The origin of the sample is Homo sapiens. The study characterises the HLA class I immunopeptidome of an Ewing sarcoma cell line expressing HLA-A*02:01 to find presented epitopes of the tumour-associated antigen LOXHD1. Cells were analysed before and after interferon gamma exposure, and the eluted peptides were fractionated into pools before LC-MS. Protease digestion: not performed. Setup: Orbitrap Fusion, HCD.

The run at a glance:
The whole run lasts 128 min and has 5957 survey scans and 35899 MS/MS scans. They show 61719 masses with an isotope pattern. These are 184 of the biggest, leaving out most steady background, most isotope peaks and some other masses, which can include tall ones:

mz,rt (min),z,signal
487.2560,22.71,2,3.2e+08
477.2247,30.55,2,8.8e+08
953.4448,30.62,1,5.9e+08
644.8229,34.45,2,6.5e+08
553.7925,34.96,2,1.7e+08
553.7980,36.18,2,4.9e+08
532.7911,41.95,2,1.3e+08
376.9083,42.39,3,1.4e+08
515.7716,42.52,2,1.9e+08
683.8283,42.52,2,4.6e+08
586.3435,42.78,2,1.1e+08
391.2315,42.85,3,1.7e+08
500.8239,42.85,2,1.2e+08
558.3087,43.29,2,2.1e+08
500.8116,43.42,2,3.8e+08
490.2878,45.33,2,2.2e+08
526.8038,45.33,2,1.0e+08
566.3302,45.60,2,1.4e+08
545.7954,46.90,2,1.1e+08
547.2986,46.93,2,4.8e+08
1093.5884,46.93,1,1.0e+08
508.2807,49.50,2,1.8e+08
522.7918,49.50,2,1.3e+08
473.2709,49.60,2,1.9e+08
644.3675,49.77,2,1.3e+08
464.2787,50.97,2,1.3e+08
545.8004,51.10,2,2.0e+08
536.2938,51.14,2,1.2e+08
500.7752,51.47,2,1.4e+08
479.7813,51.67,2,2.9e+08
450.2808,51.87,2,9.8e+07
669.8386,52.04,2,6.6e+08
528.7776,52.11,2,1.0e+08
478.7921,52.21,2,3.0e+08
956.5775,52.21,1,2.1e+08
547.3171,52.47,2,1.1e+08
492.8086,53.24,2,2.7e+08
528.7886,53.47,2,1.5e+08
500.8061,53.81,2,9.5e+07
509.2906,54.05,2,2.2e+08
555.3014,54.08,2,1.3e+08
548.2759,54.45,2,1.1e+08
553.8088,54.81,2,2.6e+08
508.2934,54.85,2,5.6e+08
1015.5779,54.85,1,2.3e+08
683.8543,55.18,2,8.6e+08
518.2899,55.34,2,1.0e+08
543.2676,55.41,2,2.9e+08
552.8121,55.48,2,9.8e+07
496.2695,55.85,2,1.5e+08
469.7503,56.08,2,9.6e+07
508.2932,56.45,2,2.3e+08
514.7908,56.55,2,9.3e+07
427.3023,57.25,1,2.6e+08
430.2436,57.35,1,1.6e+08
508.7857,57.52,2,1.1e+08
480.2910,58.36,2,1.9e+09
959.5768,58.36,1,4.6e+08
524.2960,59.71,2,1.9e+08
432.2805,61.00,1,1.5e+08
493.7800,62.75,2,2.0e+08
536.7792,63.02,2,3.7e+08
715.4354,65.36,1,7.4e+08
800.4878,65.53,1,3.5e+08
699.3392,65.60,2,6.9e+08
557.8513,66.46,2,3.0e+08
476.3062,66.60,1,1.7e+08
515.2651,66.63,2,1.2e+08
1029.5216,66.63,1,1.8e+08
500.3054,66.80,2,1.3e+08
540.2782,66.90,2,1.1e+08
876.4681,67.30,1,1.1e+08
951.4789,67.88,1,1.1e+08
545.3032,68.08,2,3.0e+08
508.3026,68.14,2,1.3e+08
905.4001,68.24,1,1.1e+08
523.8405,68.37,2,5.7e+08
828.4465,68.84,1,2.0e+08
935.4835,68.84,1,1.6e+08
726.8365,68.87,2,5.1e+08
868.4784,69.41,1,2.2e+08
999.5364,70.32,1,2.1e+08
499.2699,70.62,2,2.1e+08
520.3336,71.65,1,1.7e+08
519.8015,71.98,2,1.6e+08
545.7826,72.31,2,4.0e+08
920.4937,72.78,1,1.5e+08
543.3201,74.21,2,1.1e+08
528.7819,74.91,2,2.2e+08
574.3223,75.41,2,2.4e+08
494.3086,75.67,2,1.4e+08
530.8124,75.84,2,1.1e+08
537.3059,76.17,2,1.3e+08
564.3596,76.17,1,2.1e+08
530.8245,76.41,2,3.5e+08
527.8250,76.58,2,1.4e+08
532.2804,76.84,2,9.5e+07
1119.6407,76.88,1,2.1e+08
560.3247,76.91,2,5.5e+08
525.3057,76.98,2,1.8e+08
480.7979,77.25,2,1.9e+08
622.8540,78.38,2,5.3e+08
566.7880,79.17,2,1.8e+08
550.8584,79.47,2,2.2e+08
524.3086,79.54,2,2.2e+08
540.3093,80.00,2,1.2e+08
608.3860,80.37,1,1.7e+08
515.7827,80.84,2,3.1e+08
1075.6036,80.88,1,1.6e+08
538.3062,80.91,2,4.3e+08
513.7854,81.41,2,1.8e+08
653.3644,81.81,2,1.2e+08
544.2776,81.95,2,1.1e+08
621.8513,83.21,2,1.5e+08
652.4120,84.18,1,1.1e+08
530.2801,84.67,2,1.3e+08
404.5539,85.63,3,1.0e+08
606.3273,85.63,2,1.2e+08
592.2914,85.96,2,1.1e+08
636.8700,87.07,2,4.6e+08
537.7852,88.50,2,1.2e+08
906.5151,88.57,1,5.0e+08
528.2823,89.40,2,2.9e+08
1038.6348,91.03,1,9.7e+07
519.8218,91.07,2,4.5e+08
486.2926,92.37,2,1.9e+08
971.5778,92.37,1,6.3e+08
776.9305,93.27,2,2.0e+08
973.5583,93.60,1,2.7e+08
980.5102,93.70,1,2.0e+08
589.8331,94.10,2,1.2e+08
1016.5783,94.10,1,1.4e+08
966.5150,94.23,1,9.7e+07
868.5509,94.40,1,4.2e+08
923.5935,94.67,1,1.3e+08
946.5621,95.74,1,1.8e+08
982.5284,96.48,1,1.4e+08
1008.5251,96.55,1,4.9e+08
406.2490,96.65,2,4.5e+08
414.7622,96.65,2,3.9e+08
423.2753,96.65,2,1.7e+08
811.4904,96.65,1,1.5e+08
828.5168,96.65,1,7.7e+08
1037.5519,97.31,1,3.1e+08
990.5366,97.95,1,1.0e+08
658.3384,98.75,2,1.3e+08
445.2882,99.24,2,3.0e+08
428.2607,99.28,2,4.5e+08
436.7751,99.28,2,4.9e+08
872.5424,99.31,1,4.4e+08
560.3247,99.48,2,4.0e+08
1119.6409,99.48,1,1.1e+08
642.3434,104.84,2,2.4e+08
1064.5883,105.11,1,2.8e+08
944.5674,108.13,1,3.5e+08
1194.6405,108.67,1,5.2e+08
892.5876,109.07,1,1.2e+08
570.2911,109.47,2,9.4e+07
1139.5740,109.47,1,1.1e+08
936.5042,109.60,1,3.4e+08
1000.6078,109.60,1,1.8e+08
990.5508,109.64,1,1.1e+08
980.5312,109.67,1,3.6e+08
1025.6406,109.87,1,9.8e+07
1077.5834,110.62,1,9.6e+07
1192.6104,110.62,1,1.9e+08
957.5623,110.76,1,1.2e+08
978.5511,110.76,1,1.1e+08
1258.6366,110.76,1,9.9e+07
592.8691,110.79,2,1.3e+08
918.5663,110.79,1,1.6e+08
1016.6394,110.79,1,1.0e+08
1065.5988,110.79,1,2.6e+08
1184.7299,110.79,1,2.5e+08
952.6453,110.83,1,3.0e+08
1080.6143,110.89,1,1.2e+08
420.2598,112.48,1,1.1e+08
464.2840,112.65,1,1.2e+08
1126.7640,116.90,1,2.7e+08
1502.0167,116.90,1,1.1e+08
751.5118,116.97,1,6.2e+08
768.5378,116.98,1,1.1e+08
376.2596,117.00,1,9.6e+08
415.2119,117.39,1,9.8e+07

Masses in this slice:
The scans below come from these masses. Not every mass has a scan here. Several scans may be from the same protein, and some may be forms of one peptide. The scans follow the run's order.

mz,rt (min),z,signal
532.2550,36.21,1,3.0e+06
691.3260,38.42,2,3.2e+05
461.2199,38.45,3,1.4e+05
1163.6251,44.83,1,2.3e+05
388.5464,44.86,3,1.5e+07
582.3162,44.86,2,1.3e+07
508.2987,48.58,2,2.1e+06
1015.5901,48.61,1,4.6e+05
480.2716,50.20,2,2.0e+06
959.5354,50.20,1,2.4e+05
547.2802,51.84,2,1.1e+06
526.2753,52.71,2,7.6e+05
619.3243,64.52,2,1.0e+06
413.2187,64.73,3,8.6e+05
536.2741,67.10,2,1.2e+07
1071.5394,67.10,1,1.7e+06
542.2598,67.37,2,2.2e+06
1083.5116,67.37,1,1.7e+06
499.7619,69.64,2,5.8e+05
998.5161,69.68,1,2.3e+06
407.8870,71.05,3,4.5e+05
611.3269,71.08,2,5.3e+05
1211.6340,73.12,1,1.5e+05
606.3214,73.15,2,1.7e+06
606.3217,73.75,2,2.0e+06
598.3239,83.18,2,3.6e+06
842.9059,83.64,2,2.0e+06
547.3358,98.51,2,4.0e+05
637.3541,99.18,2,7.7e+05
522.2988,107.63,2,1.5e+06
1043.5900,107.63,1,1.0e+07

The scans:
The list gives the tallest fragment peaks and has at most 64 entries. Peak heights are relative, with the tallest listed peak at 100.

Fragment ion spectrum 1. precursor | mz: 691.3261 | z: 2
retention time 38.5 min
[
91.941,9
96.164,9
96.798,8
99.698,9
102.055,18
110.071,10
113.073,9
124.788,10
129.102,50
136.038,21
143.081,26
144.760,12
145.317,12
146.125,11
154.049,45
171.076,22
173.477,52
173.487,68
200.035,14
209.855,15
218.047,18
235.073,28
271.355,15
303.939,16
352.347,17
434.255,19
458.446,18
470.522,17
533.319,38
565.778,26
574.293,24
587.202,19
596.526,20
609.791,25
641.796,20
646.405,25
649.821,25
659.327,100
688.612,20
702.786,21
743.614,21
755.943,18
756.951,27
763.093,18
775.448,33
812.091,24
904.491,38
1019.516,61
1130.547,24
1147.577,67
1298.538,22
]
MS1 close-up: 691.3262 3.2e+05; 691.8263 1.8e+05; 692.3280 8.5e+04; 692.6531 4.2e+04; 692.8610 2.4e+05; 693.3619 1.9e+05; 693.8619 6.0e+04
Assigned peaks: 533.319 (y4); 646.405 (y5); 775.448 (y6); 904.491 (y7); 1019.516 (y8); 1147.577 (y9); 574.293 (y9^2+); 235.073 (b2); 1130.547 (y9-NH3); 565.778 (y9-NH3^2+); 171.076 (b2-CH4SO); 659.327 (parent-CH4SO^2+); 102.055 (Imm-E)
Assignment: SM(ox)QDEELMKRV
How sure: 0.99

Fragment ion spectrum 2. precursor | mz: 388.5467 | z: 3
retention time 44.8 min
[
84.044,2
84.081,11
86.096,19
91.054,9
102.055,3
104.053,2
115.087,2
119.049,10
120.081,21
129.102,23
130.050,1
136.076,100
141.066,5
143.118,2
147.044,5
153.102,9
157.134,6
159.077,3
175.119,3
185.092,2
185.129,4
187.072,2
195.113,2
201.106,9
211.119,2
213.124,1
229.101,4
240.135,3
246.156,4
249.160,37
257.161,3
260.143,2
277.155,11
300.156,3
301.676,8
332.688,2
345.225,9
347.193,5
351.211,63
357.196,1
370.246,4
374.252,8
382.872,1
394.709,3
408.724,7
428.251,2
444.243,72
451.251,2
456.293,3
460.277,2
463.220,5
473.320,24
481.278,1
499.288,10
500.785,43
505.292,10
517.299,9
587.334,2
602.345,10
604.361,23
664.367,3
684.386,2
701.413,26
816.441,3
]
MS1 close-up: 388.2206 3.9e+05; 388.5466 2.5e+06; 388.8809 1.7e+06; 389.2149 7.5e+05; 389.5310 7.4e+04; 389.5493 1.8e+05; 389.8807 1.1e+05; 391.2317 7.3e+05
Assigned peaks: 345.225 (y3); 473.320 (y4); 604.361 (y5); 701.413 (y6); 351.211 (y6^2+); 816.441 (y7); 408.724 (y7^2+); 444.243 (y8^2+); 500.785 (y9^2+); 277.155 (b2); 463.220 (b4); 257.161 (y2-NH3); 456.293 (y4-NH3); 587.334 (y5-NH3); 684.386 (y6-NH3); 249.160 (a2); 382.872 (parent-NH3^3+); 157.134 (internal-LA-CO); 159.077 (internal-AD-CO); 185.129 (internal-LA); 187.072 (internal-AD); 201.106 (internal-PM-CO); 229.101 (internal-PM); 260.143 (internal-MK); 300.156 (internal-LAD); 357.196 (internal-PMK); 84.081 (Imm-K-NH3); 86.096 (Imm-L/I); 104.053 (Imm-M); 136.076 (Imm-Y)
Assignment: YLADPMKARV
How sure: 0.99

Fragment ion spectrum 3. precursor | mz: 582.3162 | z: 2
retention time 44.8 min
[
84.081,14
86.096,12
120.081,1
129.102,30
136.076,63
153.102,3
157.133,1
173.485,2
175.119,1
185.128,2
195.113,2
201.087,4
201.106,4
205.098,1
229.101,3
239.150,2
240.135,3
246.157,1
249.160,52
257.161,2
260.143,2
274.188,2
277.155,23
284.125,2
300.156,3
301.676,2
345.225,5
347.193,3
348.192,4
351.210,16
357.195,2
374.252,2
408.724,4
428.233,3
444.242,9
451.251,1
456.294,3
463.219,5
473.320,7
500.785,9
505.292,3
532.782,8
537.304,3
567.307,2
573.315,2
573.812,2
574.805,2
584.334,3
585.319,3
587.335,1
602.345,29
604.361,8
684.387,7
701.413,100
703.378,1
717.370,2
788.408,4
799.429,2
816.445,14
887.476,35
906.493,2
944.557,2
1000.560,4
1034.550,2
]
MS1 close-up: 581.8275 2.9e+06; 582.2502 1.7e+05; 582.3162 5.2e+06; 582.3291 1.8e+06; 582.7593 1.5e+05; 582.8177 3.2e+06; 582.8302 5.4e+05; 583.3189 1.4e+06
Same neutral mass as scan 2, at another charge and at about the same time. Shared peaks include that scan's y4, y5, y6, y6^2+, y7, y7^2+, y8^2+ and y9^2+.
Assigned peaks: 274.188 (y2); 345.225 (y3); 473.320 (y4); 604.361 (y5); 701.413 (y6); 351.210 (y6^2+); 816.445 (y7); 408.724 (y7^2+); 887.476 (y8); 444.242 (y8^2+); 1000.560 (y9); 500.785 (y9^2+); 277.155 (b2); 348.192 (b3); 463.219 (b4); 257.161 (y2-NH3); 456.294 (y4-NH3); 587.335 (y5-NH3); 684.387 (y6-NH3); 249.160 (a2); 573.315 (parent-H2O^2+); 157.133 (internal-LA-CO); 185.128 (internal-LA); 201.106 (internal-PM-CO); 229.101 (internal-PM); 260.143 (internal-MK); 284.125 (internal-ADP); 300.156 (internal-LAD); 357.195 (internal-PMK); 428.233 (internal-PMKA); 584.334 (internal-PMKAR); 84.081 (Imm-K-NH3); 86.096 (Imm-L/I); 136.076 (Imm-Y); 573.812 (parent-H2O^2+ M+1)
Assignment: YLADPMKARV
How sure: 0.99
Probable second peptide in the scan: KQLEFGLKEA (2+), giving 347.193 (y3); 703.378 (b6); 906.493 (y8); 944.557 (b8); 1034.550 (y9)

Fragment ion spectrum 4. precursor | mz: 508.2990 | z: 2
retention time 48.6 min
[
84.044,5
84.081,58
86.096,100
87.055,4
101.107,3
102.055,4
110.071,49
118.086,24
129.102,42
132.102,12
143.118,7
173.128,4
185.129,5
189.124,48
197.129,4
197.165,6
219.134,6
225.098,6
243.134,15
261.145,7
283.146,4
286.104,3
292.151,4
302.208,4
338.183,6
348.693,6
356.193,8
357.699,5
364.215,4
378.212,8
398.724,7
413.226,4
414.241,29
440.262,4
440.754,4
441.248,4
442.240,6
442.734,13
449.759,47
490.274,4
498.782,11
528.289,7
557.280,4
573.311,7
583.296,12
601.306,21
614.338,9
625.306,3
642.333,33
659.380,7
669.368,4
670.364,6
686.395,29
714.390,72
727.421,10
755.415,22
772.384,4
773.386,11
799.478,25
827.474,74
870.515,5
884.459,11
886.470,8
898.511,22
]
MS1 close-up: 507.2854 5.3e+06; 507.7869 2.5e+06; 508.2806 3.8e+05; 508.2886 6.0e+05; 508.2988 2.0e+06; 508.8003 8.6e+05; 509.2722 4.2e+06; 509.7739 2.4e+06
Assigned peaks: 118.086 (y1); 189.124 (y2); 302.208 (y3); 413.226 (b3); 601.306 (b5); 714.390 (b6); 357.699 (b6^2+); 827.474 (b7); 414.241 (b7^2+); 898.511 (b8); 449.759 (b8^2+); 583.296 (b5-H2O); 292.151 (b5-H2O^2+); 348.693 (b6-H2O^2+); 440.754 (b8-H2O^2+); 441.248 (b8-NH3^2+); 573.311 (a5); 686.395 (a6); 799.478 (a7); 870.515 (a8); 185.129 (internal-IA); 84.044 (Imm-Q-NH3); 86.096 (Imm-L/I)
Assignment: RQQSTLIAV
How sure: 0.99

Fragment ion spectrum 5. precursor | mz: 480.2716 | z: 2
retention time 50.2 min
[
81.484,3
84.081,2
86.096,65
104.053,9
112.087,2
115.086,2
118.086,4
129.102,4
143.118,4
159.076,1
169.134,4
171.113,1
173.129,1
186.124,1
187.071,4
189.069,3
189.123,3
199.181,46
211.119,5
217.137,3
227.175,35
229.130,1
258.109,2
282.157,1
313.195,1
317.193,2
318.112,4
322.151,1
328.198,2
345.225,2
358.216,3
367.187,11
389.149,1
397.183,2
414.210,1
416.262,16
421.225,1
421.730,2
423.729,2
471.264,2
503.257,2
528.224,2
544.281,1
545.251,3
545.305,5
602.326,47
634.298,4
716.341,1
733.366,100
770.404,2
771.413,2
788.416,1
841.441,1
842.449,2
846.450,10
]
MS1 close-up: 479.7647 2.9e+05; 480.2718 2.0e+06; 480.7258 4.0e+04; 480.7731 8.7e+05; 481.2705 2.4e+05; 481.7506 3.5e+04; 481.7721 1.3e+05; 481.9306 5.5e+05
Assigned peaks: 118.086 (y1); 189.123 (y2); 345.225 (y3); 416.262 (y4); 545.305 (y5); 602.326 (y6); 733.366 (y7); 367.187 (y7^2+); 846.450 (y8); 423.729 (y8^2+); 227.175 (b2); 358.216 (b3); 544.281 (b5); 771.413 (b7); 842.449 (b8); 421.730 (b8^2+); 171.113 (y2-H2O); 328.198 (y3-NH3); 716.341 (y7-NH3); 199.181 (a2); 471.264 (parent-H2O^2+); 159.076 (internal-GE-CO); 187.071 (internal-GE); 189.069 (internal-MG); 258.109 (internal-GEA); 318.112 (internal-MGE); 389.149 (internal-MGEA); 414.210 (internal-GEAR); 86.096 (Imm-L/I); 104.053 (Imm-M); 112.087 (Imm-R-NH3)
Assignment: LLMGEARAV
How sure: 0.99

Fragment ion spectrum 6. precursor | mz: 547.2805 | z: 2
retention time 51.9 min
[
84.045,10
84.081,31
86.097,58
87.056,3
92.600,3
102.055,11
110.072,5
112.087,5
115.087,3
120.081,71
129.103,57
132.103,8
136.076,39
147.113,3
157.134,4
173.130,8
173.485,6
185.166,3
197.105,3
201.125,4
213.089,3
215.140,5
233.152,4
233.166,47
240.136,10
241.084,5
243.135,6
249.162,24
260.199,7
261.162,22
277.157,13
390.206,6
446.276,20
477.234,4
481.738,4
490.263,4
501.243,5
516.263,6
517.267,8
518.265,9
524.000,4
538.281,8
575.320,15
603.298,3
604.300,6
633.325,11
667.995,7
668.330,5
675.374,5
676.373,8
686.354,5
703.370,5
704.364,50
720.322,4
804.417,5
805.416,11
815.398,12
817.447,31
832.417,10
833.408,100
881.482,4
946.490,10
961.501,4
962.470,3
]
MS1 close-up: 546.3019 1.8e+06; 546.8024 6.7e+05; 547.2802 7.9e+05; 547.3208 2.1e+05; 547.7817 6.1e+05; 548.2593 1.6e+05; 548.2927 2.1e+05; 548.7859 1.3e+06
Assigned peaks: 132.103 (y1); 233.152 (y2); 446.276 (y4); 575.320 (y5); 704.364 (y6); 833.408 (y7); 946.490 (y8); 261.162 (b2); 390.206 (b3); 962.470 (b8); 481.738 (b8^2+); 215.140 (y2-H2O); 686.354 (y6-H2O); 815.398 (y7-H2O); 501.243 (b4-H2O); 233.166 (a2); 538.281 (parent-H2O^2+); 243.135 (internal-LE); 84.045 (Imm-E-H2O); 86.097 (Imm-L/I); 102.055 (Imm-E); 112.087 (Imm-R-NH3); 120.081 (Imm-F)
Assignment: FLEEEGRTL
How sure: 0.99

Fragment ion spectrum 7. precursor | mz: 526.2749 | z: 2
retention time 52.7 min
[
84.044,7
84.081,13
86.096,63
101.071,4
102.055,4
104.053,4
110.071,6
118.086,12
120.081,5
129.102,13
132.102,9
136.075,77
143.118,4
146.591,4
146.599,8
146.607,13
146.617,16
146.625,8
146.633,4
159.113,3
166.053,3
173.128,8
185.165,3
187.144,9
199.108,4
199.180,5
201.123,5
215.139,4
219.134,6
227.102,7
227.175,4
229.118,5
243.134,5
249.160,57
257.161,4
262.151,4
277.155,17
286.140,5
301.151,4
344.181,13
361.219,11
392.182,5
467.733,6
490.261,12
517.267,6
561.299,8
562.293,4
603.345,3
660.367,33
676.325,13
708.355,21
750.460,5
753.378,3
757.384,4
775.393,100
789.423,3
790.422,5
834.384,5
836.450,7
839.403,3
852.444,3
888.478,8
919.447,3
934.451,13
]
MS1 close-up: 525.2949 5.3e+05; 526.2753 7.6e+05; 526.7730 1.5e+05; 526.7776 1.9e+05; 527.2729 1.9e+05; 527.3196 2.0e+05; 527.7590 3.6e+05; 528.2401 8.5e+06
Assigned peaks: 118.086 (y1); 361.219 (y3); 490.261 (y4); 603.345 (y5); 660.367 (y6); 775.393 (y7); 888.478 (y8); 277.155 (b2); 392.182 (b3); 467.733 (b8^2+); 257.161 (y2-NH3); 757.384 (y7-H2O); 249.160 (a2); 517.267 (parent-H2O^2+); 201.123 (internal-ID-CO); 215.139 (internal-LE-CO); 229.118 (internal-ID); 243.134 (internal-LE); 286.140 (internal-IDG); 84.044 (Imm-E-H2O); 86.096 (Imm-L/I); 102.055 (Imm-E); 136.075 (Imm-Y)
Assignment: YIDGLESRV
How sure: 0.99

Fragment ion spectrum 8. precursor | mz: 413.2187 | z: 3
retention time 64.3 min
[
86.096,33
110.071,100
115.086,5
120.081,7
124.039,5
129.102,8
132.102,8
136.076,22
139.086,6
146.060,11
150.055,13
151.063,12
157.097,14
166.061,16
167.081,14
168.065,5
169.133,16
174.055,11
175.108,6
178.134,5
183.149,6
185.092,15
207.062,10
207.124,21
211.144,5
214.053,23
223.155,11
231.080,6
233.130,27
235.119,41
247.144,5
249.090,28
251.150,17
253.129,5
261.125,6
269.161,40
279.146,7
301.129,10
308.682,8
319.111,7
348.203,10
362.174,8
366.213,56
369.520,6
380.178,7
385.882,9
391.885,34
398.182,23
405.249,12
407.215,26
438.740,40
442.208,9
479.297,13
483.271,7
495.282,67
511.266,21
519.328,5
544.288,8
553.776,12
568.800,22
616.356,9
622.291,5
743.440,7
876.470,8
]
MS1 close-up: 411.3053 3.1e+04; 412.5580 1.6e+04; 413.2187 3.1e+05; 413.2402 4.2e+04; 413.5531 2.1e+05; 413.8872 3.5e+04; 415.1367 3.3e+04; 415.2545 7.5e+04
Assigned peaks: 132.102 (y1); 269.161 (y2); 366.213 (y3); 479.297 (y4); 616.356 (y5); 308.682 (y5^2+); 876.470 (y7); 438.740 (y7^2+); 495.282 (y8^2+); 568.800 (y9^2+); 249.090 (b2); 362.174 (b3); 622.291 (b5); 380.178 (b6^2+); 553.776 (b9^2+); 251.150 (y2-H2O); 348.203 (y3-H2O); 185.092 (b2-CH4SO); 231.080 (b2-H2O); 391.885 (parent-CH4SO^3+); 407.215 (parent-H2O^3+); 183.149 (internal-LP-CO); 207.124 (internal-PH-CO); 211.144 (internal-LP); 233.130 (internal-M(ox)L-CO); 235.119 (internal-PH); 261.125 (internal-M(ox)L); 301.129 (internal-YH); 398.182 (internal-PYH); 511.266 (internal-LPYH); 86.096 (Imm-L/I); 110.071 (Imm-H); 136.076 (Imm-Y)
Assignment: TM(ox)LPYHIPHL
How sure: 0.99

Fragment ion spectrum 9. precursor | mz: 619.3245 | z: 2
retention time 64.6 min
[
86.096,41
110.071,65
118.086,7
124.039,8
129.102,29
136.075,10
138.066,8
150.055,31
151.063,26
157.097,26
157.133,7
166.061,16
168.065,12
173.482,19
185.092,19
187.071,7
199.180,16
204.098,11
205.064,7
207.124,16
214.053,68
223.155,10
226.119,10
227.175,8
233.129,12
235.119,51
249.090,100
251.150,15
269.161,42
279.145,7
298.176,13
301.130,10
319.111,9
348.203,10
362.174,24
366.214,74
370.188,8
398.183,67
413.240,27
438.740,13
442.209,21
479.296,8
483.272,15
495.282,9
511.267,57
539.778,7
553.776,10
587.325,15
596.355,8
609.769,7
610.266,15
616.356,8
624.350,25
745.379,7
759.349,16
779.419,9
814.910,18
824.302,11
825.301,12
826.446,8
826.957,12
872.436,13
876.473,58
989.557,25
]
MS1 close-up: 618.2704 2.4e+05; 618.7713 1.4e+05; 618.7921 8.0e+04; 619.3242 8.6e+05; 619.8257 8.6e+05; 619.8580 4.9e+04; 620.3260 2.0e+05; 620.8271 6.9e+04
Same neutral mass as scan 8, in a different charge state and at about the same time. Shared peaks include scan 8's b9^2+, y2, y3, y4, y5, y7, y7^2+ and y8^2+.
Assigned peaks: 269.161 (y2); 366.214 (y3); 479.296 (y4); 616.356 (y5); 779.419 (y6); 876.473 (y7); 438.740 (y7^2+); 989.557 (y8); 495.282 (y8^2+); 249.090 (b2); 362.174 (b3); 759.349 (b6); 872.436 (b7); 553.776 (b9^2+); 251.150 (y2-H2O); 348.203 (y3-H2O); 185.092 (b2-CH4SO); 298.176 (b3-CH4SO); 587.325 (parent-CH4SO^2+); 398.183 (internal-PYH); 511.267 (internal-LPYH); 745.379 (internal-PYHIPH); 86.096 (Imm-L/I); 110.071 (Imm-H); 136.075 (Imm-Y)
Assignment: TM(ox)LPYHIPHL
How sure: 0.99

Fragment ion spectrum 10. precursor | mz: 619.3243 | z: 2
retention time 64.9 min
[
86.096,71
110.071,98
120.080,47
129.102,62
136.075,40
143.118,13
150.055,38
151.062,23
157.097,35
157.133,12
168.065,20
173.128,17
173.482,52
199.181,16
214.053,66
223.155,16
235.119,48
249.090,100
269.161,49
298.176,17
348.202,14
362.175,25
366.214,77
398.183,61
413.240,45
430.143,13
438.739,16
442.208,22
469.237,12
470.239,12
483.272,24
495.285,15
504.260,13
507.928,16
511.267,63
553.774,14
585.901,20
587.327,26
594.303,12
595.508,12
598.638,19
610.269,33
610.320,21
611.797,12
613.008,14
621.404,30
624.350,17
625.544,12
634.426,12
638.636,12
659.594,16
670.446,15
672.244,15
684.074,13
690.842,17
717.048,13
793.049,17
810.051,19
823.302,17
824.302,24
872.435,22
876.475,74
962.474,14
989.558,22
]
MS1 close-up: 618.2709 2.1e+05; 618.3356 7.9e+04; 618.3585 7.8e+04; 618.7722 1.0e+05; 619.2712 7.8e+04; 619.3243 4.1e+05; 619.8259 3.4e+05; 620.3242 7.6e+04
The same neutral mass as scan 8, at another charge. Shared peaks include scan 8's b2, b3, b9^2+, y2, y3, y7, y7^2+ and y8^2+.
Assigned peaks: 269.161 (y2); 366.214 (y3); 876.475 (y7); 438.739 (y7^2+); 989.558 (y8); 495.285 (y8^2+); 249.090 (b2); 362.175 (b3); 872.435 (b7); 553.774 (b9^2+); 348.202 (y3-H2O); 298.176 (b3-CH4SO); 587.327 (parent-CH4SO^2+); 610.320 (parent-H2O^2+); 398.183 (internal-PYH); 511.267 (internal-LPYH); 86.096 (Imm-L/I); 110.071 (Imm-H); 136.075 (Imm-Y)
Assignment: TM(ox)LPYHIPHL
How sure: 0.99

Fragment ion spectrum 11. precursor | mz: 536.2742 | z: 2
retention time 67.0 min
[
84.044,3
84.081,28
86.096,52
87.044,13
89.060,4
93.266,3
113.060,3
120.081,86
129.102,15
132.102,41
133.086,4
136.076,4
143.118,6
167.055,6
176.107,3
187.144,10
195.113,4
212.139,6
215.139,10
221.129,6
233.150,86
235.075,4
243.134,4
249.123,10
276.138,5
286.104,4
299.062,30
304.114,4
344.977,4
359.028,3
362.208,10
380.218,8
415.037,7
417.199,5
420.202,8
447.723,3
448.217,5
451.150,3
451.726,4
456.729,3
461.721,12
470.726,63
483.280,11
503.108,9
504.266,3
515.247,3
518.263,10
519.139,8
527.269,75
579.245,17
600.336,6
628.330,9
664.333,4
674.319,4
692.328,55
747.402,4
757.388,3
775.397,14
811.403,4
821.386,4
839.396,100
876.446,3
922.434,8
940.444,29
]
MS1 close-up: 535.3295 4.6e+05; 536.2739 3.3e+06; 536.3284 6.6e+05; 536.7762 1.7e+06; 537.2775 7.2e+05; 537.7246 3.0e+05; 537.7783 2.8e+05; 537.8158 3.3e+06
Assigned peaks: 132.102 (y1); 233.150 (y2); 380.218 (y3); 276.138 (b2); 579.245 (b5); 692.328 (b6); 839.396 (b7); 420.202 (b7^2+); 940.444 (b8); 470.726 (b8^2+); 215.139 (y2-H2O); 362.208 (y3-H2O); 212.139 (b2-CH4SO); 515.247 (b5-CH4SO); 628.330 (b6-CH4SO); 674.319 (b6-H2O); 775.397 (b7-CH4SO); 821.386 (b7-H2O); 876.446 (b8-CH4SO); 922.434 (b8-H2O); 461.721 (b8-H2O^2+); 664.333 (a6); 811.403 (a7); 527.269 (parent-H2O^2+); 221.129 (internal-FT-CO); 235.075 (internal-M(ox)S); 243.134 (internal-EL); 249.123 (internal-FT); 286.104 (internal-SSE-H2O); 304.114 (internal-SSE); 417.199 (internal-SSEL); 451.150 (internal-M(ox)SSE); 84.044 (Imm-E-H2O); 84.081 (Imm-K-NH3); 86.096 (Imm-L/I); 120.081 (Imm-F)
Assignment: KM(ox)SSELFTL
How sure: 0.99

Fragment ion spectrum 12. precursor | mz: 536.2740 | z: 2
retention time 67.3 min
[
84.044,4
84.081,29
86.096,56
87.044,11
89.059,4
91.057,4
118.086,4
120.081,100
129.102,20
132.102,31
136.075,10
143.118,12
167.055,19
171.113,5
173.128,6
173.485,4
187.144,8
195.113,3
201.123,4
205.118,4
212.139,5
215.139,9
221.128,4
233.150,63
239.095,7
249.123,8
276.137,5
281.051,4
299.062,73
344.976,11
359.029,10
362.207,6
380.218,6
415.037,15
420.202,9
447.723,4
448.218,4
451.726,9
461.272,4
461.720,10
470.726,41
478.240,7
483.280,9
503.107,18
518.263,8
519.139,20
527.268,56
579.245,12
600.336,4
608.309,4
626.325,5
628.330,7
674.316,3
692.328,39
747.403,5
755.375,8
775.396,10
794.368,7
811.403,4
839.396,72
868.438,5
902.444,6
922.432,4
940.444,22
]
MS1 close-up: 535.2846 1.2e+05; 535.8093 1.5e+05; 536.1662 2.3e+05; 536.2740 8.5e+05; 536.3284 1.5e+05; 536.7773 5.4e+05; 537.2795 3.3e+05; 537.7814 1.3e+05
The same precursor as scan 11 and at about the same time. Recurring here: scan 11's b6, b7, b7^2+, b8, b8^2+, y1, y2 and y3.
Assigned peaks: 132.102 (y1); 233.150 (y2); 380.218 (y3); 276.137 (b2); 579.245 (b5); 692.328 (b6); 839.396 (b7); 420.202 (b7^2+); 940.444 (b8); 470.726 (b8^2+); 215.139 (y2-H2O); 362.207 (y3-H2O); 212.139 (b2-CH4SO); 628.330 (b6-CH4SO); 674.316 (b6-H2O); 775.396 (b7-CH4SO); 922.432 (b8-H2O); 461.720 (b8-H2O^2+); 811.403 (a7); 527.268 (parent-H2O^2+); 221.128 (internal-FT-CO); 249.123 (internal-FT); 84.044 (Imm-E-H2O); 84.081 (Imm-K-NH3); 86.096 (Imm-L/I); 120.081 (Imm-F)
Assignment: KM(ox)SSELFTL
How sure: 0.99

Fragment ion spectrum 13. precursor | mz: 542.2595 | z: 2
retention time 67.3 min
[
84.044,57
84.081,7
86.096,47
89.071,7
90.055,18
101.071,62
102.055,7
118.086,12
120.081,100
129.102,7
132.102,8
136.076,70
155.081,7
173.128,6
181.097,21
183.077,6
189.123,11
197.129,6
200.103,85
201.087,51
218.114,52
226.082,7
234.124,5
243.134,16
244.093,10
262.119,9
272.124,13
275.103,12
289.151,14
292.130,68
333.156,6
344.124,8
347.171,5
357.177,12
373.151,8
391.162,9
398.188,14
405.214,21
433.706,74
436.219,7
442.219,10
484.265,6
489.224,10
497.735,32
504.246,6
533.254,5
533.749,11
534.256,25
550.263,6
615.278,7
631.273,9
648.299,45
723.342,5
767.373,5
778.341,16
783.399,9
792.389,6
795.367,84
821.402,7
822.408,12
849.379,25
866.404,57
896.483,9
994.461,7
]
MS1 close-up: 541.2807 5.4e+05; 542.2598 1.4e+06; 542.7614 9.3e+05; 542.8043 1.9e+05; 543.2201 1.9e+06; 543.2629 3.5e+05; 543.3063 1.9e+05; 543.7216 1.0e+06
Assigned peaks: 90.055 (y1); 218.114 (y2); 289.151 (y3); 436.219 (y4); 550.263 (y5); 792.389 (y7); 292.130 (b2); 405.214 (b3); 534.256 (b4); 648.299 (b5); 795.367 (b6); 866.404 (b7); 994.461 (b8); 200.103 (y2-H2O); 201.087 (y2-NH3); 272.124 (y3-NH3); 275.103 (b2-NH3); 631.273 (b5-NH3); 778.341 (b6-NH3); 849.379 (b7-NH3); 767.373 (a6); 533.254 (parent-H2O^2+); 533.749 (parent-NH3^2+); 226.082 (internal-EN-H2O); 234.124 (internal-NF-CO); 243.134 (internal-IE); 244.093 (internal-EN); 262.119 (internal-NF); 333.156 (internal-NFA); 347.171 (internal-FAQ); 357.177 (internal-IEN); 373.151 (internal-ENF-H2O); 391.162 (internal-ENF); 504.246 (internal-IENF); 84.044 (Imm-E-H2O); 86.096 (Imm-L/I); 101.071 (Imm-Q); 102.055 (Imm-E); 120.081 (Imm-F); 136.076 (Imm-Y)
Assignment: YQIENFAQA
How sure: 0.99

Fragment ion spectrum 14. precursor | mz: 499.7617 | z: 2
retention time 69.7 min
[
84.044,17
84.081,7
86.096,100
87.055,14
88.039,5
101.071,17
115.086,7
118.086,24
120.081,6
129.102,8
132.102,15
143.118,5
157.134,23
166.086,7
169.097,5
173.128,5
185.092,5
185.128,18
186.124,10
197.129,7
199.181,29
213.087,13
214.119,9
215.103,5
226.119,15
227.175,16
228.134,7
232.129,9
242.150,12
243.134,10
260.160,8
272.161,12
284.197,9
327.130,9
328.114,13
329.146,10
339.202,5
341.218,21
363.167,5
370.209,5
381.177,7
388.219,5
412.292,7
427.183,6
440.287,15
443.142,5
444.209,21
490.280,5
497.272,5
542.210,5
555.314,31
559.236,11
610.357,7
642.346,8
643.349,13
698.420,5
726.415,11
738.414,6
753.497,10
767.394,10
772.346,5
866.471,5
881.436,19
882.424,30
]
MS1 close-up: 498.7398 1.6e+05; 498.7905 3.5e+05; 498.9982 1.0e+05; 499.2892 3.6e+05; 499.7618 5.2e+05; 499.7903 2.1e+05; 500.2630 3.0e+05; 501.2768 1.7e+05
Assigned peaks: 118.086 (y1); 232.129 (y2); 444.209 (y4); 559.236 (y5); 772.346 (y7); 227.175 (b2); 341.218 (b3); 440.287 (b4); 555.314 (b5); 767.394 (b7); 881.436 (b8); 214.119 (y2-H2O); 215.103 (y2-NH3); 329.146 (y3-H2O); 427.183 (y4-NH3); 542.210 (y5-NH3); 199.181 (a2); 412.292 (a4); 185.092 (internal-DP-CO); 213.087 (internal-DP); 228.134 (internal-LN); 327.130 (internal-PDN); 328.114 (internal-DPD); 86.096 (Imm-L/I); 87.055 (Imm-N); 88.039 (Imm-D)
Assignment: LLNVDPDNV
How sure: 0.99
Probable second peptide in the scan: ALSPQLQQL (2+), giving 132.102 (y1); 185.128 (b2); 260.160 (y2); 272.161 (b3); 388.219 (y3); 497.272 (b5); 610.357 (b6); 726.415 (y6); 738.414 (b7); 866.471 (b8)

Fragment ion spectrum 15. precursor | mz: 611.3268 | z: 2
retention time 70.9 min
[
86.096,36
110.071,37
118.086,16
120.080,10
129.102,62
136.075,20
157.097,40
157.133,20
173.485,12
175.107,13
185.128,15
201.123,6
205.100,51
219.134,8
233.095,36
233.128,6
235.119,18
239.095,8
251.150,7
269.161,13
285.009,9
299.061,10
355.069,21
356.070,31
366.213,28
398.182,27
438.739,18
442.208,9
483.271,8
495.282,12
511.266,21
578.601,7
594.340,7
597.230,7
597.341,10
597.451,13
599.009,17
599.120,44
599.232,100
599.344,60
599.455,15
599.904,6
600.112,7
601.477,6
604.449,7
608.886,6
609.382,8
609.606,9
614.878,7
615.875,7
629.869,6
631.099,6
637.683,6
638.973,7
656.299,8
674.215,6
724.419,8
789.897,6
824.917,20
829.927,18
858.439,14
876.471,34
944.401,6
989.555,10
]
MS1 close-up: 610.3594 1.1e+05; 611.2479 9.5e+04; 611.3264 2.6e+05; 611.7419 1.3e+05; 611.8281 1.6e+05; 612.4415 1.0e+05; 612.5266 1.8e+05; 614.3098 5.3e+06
Compared with scan 10, the neutral mass is about 15.99 Da lighter. Shared peaks include that scan's y2, y3, y7, y7^2+, y8 and y8^2+. Moved by the same mass: that scan's b2 to 233.095.
Assigned peaks: 269.161 (y2); 366.213 (y3); 876.471 (y7); 438.739 (y7^2+); 989.555 (y8); 495.282 (y8^2+); 233.095 (b2); 251.150 (y2-H2O); 205.100 (a2); 398.182 (internal-PYH); 511.266 (internal-LPYH); 86.096 (Imm-L/I); 110.071 (Imm-H); 136.075 (Imm-Y)
Assignment: TMLPYHIPHL
How sure: 0.90

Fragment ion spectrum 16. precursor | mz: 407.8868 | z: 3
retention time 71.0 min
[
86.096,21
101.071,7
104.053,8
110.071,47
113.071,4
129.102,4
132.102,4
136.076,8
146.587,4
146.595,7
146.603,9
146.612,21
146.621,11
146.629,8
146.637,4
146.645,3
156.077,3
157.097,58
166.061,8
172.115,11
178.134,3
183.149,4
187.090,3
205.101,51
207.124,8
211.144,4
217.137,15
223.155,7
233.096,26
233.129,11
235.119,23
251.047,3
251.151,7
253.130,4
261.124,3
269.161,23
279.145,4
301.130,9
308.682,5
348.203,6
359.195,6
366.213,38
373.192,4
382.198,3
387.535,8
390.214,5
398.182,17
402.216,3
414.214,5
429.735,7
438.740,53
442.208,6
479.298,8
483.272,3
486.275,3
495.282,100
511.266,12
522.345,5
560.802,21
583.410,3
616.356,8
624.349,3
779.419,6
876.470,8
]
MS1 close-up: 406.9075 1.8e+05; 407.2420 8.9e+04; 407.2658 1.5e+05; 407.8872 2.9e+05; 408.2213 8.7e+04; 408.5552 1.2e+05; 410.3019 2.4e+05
Same neutral mass as scan 15, at another charge and at about the same time. Shared peaks include that scan's b2, y2, y3, y7, y7^2+ and y8^2+.
Assigned peaks: 132.102 (y1); 269.161 (y2); 366.213 (y3); 479.298 (y4); 616.356 (y5); 308.682 (y5^2+); 779.419 (y6); 390.214 (y6^2+); 876.470 (y7); 438.740 (y7^2+); 495.282 (y8^2+); 560.802 (y9^2+); 233.096 (b2); 251.151 (y2-H2O); 348.203 (y3-H2O); 205.101 (a2); 183.149 (internal-LP-CO); 207.124 (internal-PH-CO); 211.144 (internal-LP); 233.129 (internal-PY-CO); 235.119 (internal-PH); 261.124 (internal-PY); 301.130 (internal-YH); 398.182 (internal-PYH); 414.214 (internal-YHI); 511.266 (internal-LPYH); 86.096 (Imm-L/I); 104.053 (Imm-M); 110.071 (Imm-H); 136.076 (Imm-Y)
Assignment: TMLPYHIPHL
How sure: 0.99

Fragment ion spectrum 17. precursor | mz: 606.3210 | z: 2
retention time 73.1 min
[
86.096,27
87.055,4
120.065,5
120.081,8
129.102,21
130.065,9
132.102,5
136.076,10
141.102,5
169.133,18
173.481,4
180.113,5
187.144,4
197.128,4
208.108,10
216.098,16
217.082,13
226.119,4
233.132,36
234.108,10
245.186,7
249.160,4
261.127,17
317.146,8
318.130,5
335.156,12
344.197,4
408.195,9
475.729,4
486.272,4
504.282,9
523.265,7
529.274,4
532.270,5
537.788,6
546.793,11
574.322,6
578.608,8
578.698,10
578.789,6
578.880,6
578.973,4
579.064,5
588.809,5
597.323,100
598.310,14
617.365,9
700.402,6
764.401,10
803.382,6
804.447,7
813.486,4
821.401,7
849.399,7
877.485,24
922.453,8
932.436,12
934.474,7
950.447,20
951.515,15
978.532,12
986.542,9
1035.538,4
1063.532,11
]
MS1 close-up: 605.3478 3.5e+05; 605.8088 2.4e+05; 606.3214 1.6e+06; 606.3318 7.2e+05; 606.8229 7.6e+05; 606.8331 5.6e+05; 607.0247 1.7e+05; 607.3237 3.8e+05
Assigned peaks: 120.065 (y1); 234.108 (y2); 335.156 (y3); 804.447 (y7); 951.515 (y8); 261.127 (b2); 408.195 (b3); 764.401 (b6); 877.485 (b7); 978.532 (b8); 546.793 (b9^2+); 216.098 (y2-H2O); 217.082 (y2-NH3); 317.146 (y3-H2O); 318.130 (y3-NH3); 197.128 (b2-CH4SO); 344.197 (b3-CH4SO); 700.402 (b6-CH4SO); 813.486 (b7-CH4SO); 537.788 (b9-H2O^2+); 233.132 (a2); 574.322 (parent-CH4SO^2+); 504.282 (internal-LFDK); 86.096 (Imm-L/I); 87.055 (Imm-N); 120.081 (Imm-F)
Assignment: M(ox)LFDKLITNT
How sure: 0.99

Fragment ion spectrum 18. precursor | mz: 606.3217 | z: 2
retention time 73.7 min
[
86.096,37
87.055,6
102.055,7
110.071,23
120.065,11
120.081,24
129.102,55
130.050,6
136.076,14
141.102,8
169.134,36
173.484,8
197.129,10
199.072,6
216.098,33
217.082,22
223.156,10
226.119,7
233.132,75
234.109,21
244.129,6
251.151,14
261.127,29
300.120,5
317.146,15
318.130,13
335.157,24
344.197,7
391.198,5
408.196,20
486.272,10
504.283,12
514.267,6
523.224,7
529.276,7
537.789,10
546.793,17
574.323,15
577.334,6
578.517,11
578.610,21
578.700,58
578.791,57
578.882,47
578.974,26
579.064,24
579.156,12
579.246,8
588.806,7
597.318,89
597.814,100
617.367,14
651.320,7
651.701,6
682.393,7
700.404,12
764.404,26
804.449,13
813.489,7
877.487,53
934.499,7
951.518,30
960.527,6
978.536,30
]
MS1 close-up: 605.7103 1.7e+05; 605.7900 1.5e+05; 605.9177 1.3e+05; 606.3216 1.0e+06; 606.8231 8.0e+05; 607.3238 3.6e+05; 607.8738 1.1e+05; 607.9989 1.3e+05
Same precursor as scan 17. Shared peaks include that scan's b7, b8, b9^2+, y1, y2, y3, y7 and y8.
Assigned peaks: 120.065 (y1); 234.109 (y2); 335.157 (y3); 804.449 (y7); 951.518 (y8); 261.127 (b2); 408.196 (b3); 523.224 (b4); 651.320 (b5); 764.404 (b6); 877.487 (b7); 978.536 (b8); 546.793 (b9^2+); 102.055 (y1-H2O); 216.098 (y2-H2O); 217.082 (y2-NH3); 317.146 (y3-H2O); 318.130 (y3-NH3); 934.499 (y8-NH3); 197.129 (b2-CH4SO); 344.197 (b3-CH4SO); 700.404 (b6-CH4SO); 813.489 (b7-CH4SO); 960.527 (b8-H2O); 537.789 (b9-H2O^2+); 233.132 (a2); 574.323 (parent-CH4SO^2+); 597.318 (parent-H2O^2+); 597.814 (parent-NH3^2+); 244.129 (internal-DK); 391.198 (internal-FDK); 504.283 (internal-LFDK); 86.096 (Imm-L/I); 87.055 (Imm-N); 120.081 (Imm-F)
Assignment: M(ox)LFDKLITNT
How sure: 0.99

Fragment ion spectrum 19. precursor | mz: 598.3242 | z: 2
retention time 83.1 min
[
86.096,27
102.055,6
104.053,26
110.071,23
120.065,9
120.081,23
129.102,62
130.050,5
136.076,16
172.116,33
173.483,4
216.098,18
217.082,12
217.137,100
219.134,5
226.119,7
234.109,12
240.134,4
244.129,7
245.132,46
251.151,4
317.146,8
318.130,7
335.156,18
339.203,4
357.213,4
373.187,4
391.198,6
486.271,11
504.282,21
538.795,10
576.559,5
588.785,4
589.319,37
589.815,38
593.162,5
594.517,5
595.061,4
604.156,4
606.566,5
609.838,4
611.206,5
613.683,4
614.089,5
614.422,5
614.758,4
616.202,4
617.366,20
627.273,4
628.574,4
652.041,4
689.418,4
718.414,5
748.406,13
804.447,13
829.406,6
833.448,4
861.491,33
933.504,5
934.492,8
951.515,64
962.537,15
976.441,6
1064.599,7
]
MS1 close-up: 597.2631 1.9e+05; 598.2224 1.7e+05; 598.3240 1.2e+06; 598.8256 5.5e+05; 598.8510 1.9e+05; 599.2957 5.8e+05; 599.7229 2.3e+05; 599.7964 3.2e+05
Compared with scan 17, this peptide measures about 15.99 Da lighter. Recurring here: that scan's y1, y2, y3, y7 and y8. Moved by the same mass, divided by the ion's charge: that scan's b2 to 245.132, b6 to 748.406, b7 to 861.491, b8 to 962.537, b9^2+ to 538.795.
Assigned peaks: 120.065 (y1); 234.109 (y2); 335.156 (y3); 689.418 (y6); 804.447 (y7); 951.515 (y8); 1064.599 (y9); 245.132 (b2); 748.406 (b6); 861.491 (b7); 962.537 (b8); 538.795 (b9^2+); 102.055 (y1-H2O); 216.098 (y2-H2O); 217.082 (y2-NH3); 317.146 (y3-H2O); 318.130 (y3-NH3); 933.504 (y8-H2O); 934.492 (y8-NH3); 217.137 (a2); 589.319 (parent-H2O^2+); 589.815 (parent-NH3^2+); 244.129 (internal-DK); 357.213 (internal-DKL); 391.198 (internal-FDK); 504.282 (internal-LFDK); 86.096 (Imm-L/I); 104.053 (Imm-M); 120.081 (Imm-F)
Assignment: MLFDKLITNT
How sure: 0.99

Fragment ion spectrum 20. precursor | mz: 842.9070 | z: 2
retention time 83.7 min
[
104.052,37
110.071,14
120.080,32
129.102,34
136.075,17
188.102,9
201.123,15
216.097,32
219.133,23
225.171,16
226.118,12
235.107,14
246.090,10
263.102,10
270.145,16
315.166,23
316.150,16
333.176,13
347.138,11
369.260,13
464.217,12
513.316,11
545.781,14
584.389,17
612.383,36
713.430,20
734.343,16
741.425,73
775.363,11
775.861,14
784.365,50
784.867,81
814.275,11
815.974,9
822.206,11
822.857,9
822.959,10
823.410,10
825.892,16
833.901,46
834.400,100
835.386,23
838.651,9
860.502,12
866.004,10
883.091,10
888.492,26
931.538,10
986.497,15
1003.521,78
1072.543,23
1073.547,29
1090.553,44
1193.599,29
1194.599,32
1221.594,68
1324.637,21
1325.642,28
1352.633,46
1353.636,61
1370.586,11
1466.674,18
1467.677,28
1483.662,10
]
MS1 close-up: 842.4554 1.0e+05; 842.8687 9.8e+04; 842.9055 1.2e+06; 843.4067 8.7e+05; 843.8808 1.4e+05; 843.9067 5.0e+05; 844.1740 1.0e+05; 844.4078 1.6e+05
Assigned peaks: nothing assigned
Assignment: no peptide assigned

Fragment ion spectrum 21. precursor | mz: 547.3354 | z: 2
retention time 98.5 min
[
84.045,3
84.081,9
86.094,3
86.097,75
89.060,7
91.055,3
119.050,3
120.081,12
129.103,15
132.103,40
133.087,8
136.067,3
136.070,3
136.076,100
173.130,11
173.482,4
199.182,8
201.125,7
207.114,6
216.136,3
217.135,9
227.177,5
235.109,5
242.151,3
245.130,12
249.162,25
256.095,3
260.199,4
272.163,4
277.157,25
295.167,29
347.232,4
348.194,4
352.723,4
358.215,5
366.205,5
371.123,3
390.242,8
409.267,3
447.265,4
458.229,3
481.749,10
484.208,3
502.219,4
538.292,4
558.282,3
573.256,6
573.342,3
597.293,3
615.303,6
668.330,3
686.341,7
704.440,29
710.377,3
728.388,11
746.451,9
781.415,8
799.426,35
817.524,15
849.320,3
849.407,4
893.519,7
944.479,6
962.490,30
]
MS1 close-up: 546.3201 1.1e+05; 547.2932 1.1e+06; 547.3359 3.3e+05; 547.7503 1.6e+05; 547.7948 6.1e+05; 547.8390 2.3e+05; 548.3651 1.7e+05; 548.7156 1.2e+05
Assigned peaks: 132.103 (y1); 260.199 (y2); 347.232 (y3); 704.440 (y6); 352.723 (y6^2+); 817.524 (y7); 409.267 (y7^2+); 277.157 (b2); 390.242 (b3); 249.162 (a2); 173.130 (internal-IS-CO); 199.182 (internal-LL-CO); 201.125 (internal-IS); 216.136 (internal-SK); 217.135 (internal-PF-CO); 227.177 (internal-LL); 245.130 (internal-PF); 348.194 (internal-FIS); 358.215 (internal-LPF); 573.342 (internal-PFISK); 84.081 (Imm-K-NH3); 86.097 (Imm-L/I); 120.081 (Imm-F); 136.076 (Imm-Y)
Assignment: YLLPFISKL
How sure: 0.95

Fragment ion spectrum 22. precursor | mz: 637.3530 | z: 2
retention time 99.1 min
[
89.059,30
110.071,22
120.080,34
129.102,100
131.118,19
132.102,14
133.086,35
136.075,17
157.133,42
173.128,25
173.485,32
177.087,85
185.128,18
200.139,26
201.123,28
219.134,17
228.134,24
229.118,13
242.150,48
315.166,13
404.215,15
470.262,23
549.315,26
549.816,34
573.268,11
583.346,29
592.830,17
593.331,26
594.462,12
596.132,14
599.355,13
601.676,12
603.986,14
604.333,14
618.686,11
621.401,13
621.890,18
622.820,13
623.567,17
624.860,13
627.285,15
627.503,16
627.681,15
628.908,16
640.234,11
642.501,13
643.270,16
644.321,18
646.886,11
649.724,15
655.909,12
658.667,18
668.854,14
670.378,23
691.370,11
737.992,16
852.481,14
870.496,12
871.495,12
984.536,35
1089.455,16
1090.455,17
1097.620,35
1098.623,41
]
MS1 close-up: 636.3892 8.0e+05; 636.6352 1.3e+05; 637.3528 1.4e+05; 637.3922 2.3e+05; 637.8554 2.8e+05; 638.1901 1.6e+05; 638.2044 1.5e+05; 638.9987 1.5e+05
Assigned peaks: 177.087 (y2); 404.215 (y4); 604.333 (y6); 691.370 (y7); 242.150 (b2); 470.262 (b4); 583.346 (b5); 670.378 (b6); 870.496 (b8); 984.536 (b9); 1097.620 (b10); 852.481 (b8-H2O); 315.166 (internal-SIN); 871.495 (b8 M+1); 1098.623 (b10 M+1)
Assignment: LQLDLSSINISA
How sure: 0.99

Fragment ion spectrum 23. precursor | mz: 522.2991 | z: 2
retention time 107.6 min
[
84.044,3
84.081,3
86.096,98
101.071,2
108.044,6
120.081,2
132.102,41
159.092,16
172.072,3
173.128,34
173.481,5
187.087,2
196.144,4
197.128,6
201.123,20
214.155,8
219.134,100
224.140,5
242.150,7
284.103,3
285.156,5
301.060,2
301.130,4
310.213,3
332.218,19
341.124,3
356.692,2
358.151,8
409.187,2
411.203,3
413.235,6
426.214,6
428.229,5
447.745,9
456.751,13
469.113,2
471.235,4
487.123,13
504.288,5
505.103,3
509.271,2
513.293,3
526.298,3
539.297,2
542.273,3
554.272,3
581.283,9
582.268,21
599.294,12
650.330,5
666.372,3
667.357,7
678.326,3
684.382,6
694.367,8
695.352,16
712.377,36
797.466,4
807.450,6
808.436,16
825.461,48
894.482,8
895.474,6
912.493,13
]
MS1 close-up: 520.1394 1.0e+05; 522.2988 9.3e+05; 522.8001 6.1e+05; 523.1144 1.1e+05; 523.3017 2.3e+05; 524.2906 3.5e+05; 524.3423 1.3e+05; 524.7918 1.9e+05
Assigned peaks: 132.102 (y1); 219.134 (y2); 332.218 (y3); 242.150 (b2); 428.229 (b3); 542.273 (b4); 599.294 (b5); 712.377 (b6); 825.461 (b7); 912.493 (b8); 201.123 (y2-H2O); 224.140 (b2-H2O); 411.203 (b3-NH3); 581.283 (b5-H2O); 582.268 (b5-NH3); 694.367 (b6-H2O); 695.352 (b6-NH3); 807.450 (b7-H2O); 808.436 (b7-NH3); 894.482 (b8-H2O); 895.474 (b8-NH3); 101.071 (a1); 214.155 (a2); 684.382 (a6); 797.466 (a7); 513.293 (parent-H2O^2+); 172.072 (internal-NG); 285.156 (internal-NGI); 301.130 (internal-WN); 358.151 (internal-WNG); 471.235 (internal-LWNG); 84.044 (Imm-Q-NH3); 86.096 (Imm-L/I); 159.092 (Imm-W)
Assignment: QLWNGIISI
How sure: 0.99

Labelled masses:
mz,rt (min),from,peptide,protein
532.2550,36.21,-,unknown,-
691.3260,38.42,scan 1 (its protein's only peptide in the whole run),SM(ox)QDEELMKRV,TIMM10 (rests on one peptide)
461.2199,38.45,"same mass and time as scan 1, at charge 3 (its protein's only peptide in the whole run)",SM(ox)QDEELMKRV,TIMM10 (rests on one peptide)
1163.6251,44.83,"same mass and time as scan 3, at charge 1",YLADPMKARV,SRP9
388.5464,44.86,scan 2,YLADPMKARV,SRP9
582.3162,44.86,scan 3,YLADPMKARV,SRP9
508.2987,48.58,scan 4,RQQSTLIAV,HDAC5
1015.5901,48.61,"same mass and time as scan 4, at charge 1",RQQSTLIAV,HDAC5
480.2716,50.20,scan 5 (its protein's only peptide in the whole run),LLMGEARAV,QARS1 (rests on one peptide)
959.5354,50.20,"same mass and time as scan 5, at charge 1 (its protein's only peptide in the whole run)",LLMGEARAV,QARS1 (rests on one peptide)
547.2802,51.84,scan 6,FLEEEGRTL,CCDC8
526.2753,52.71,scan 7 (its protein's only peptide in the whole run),YIDGLESRV,CREB3L4 (rests on one peptide)
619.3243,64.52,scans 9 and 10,TM(ox)LPYHIPHL,LTN1
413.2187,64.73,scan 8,TM(ox)LPYHIPHL,LTN1
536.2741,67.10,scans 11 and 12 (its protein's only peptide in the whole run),KM(ox)SSELFTL,TRAPPC3 (rests on one peptide)
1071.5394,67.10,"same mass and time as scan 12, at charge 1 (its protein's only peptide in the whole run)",KM(ox)SSELFTL,TRAPPC3 (rests on one peptide)
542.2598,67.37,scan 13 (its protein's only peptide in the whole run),YQIENFAQA,ZNF281 (rests on one peptide)
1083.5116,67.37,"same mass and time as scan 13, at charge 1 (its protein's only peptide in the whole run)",YQIENFAQA,ZNF281 (rests on one peptide)
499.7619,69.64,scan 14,LLNVDPDNV,GADD45A
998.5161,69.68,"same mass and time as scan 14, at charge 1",LLNVDPDNV,GADD45A
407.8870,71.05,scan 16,TMLPYHIPHL,LTN1
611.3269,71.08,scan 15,TMLPYHIPHL,LTN1
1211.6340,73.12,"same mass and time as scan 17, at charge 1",M(ox)LFDKLITNT,ATAD2
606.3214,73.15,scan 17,M(ox)LFDKLITNT,ATAD2
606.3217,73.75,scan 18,M(ox)LFDKLITNT,ATAD2
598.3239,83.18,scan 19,MLFDKLITNT,ATAD2
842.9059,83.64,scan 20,unknown,-
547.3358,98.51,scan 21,YLLPFISKL,LTN1
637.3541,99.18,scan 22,LQLDLSSINISA,ATAD2
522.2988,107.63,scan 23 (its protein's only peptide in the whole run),QLWNGIISI,MCTP2 (rests on one peptide)
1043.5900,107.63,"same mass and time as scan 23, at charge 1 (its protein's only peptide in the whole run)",QLWNGIISI,MCTP2 (rests on one peptide)

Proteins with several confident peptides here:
- Scans 8, 9, 10, 15, 16 and 21: 2 peptides of E3 ubiquitin-protein ligase listerin (LTN1, O94822). These scans cover residues 362-370 and 1554-1563 of its 1766 residues.
- Scans 17, 18, 19 and 22: 2 peptides of ATPase family AAA domain-containing protein 2 (ATAD2, Q6PL18). These scans cover residues 171-180 and 665-676 of its 1390 residues.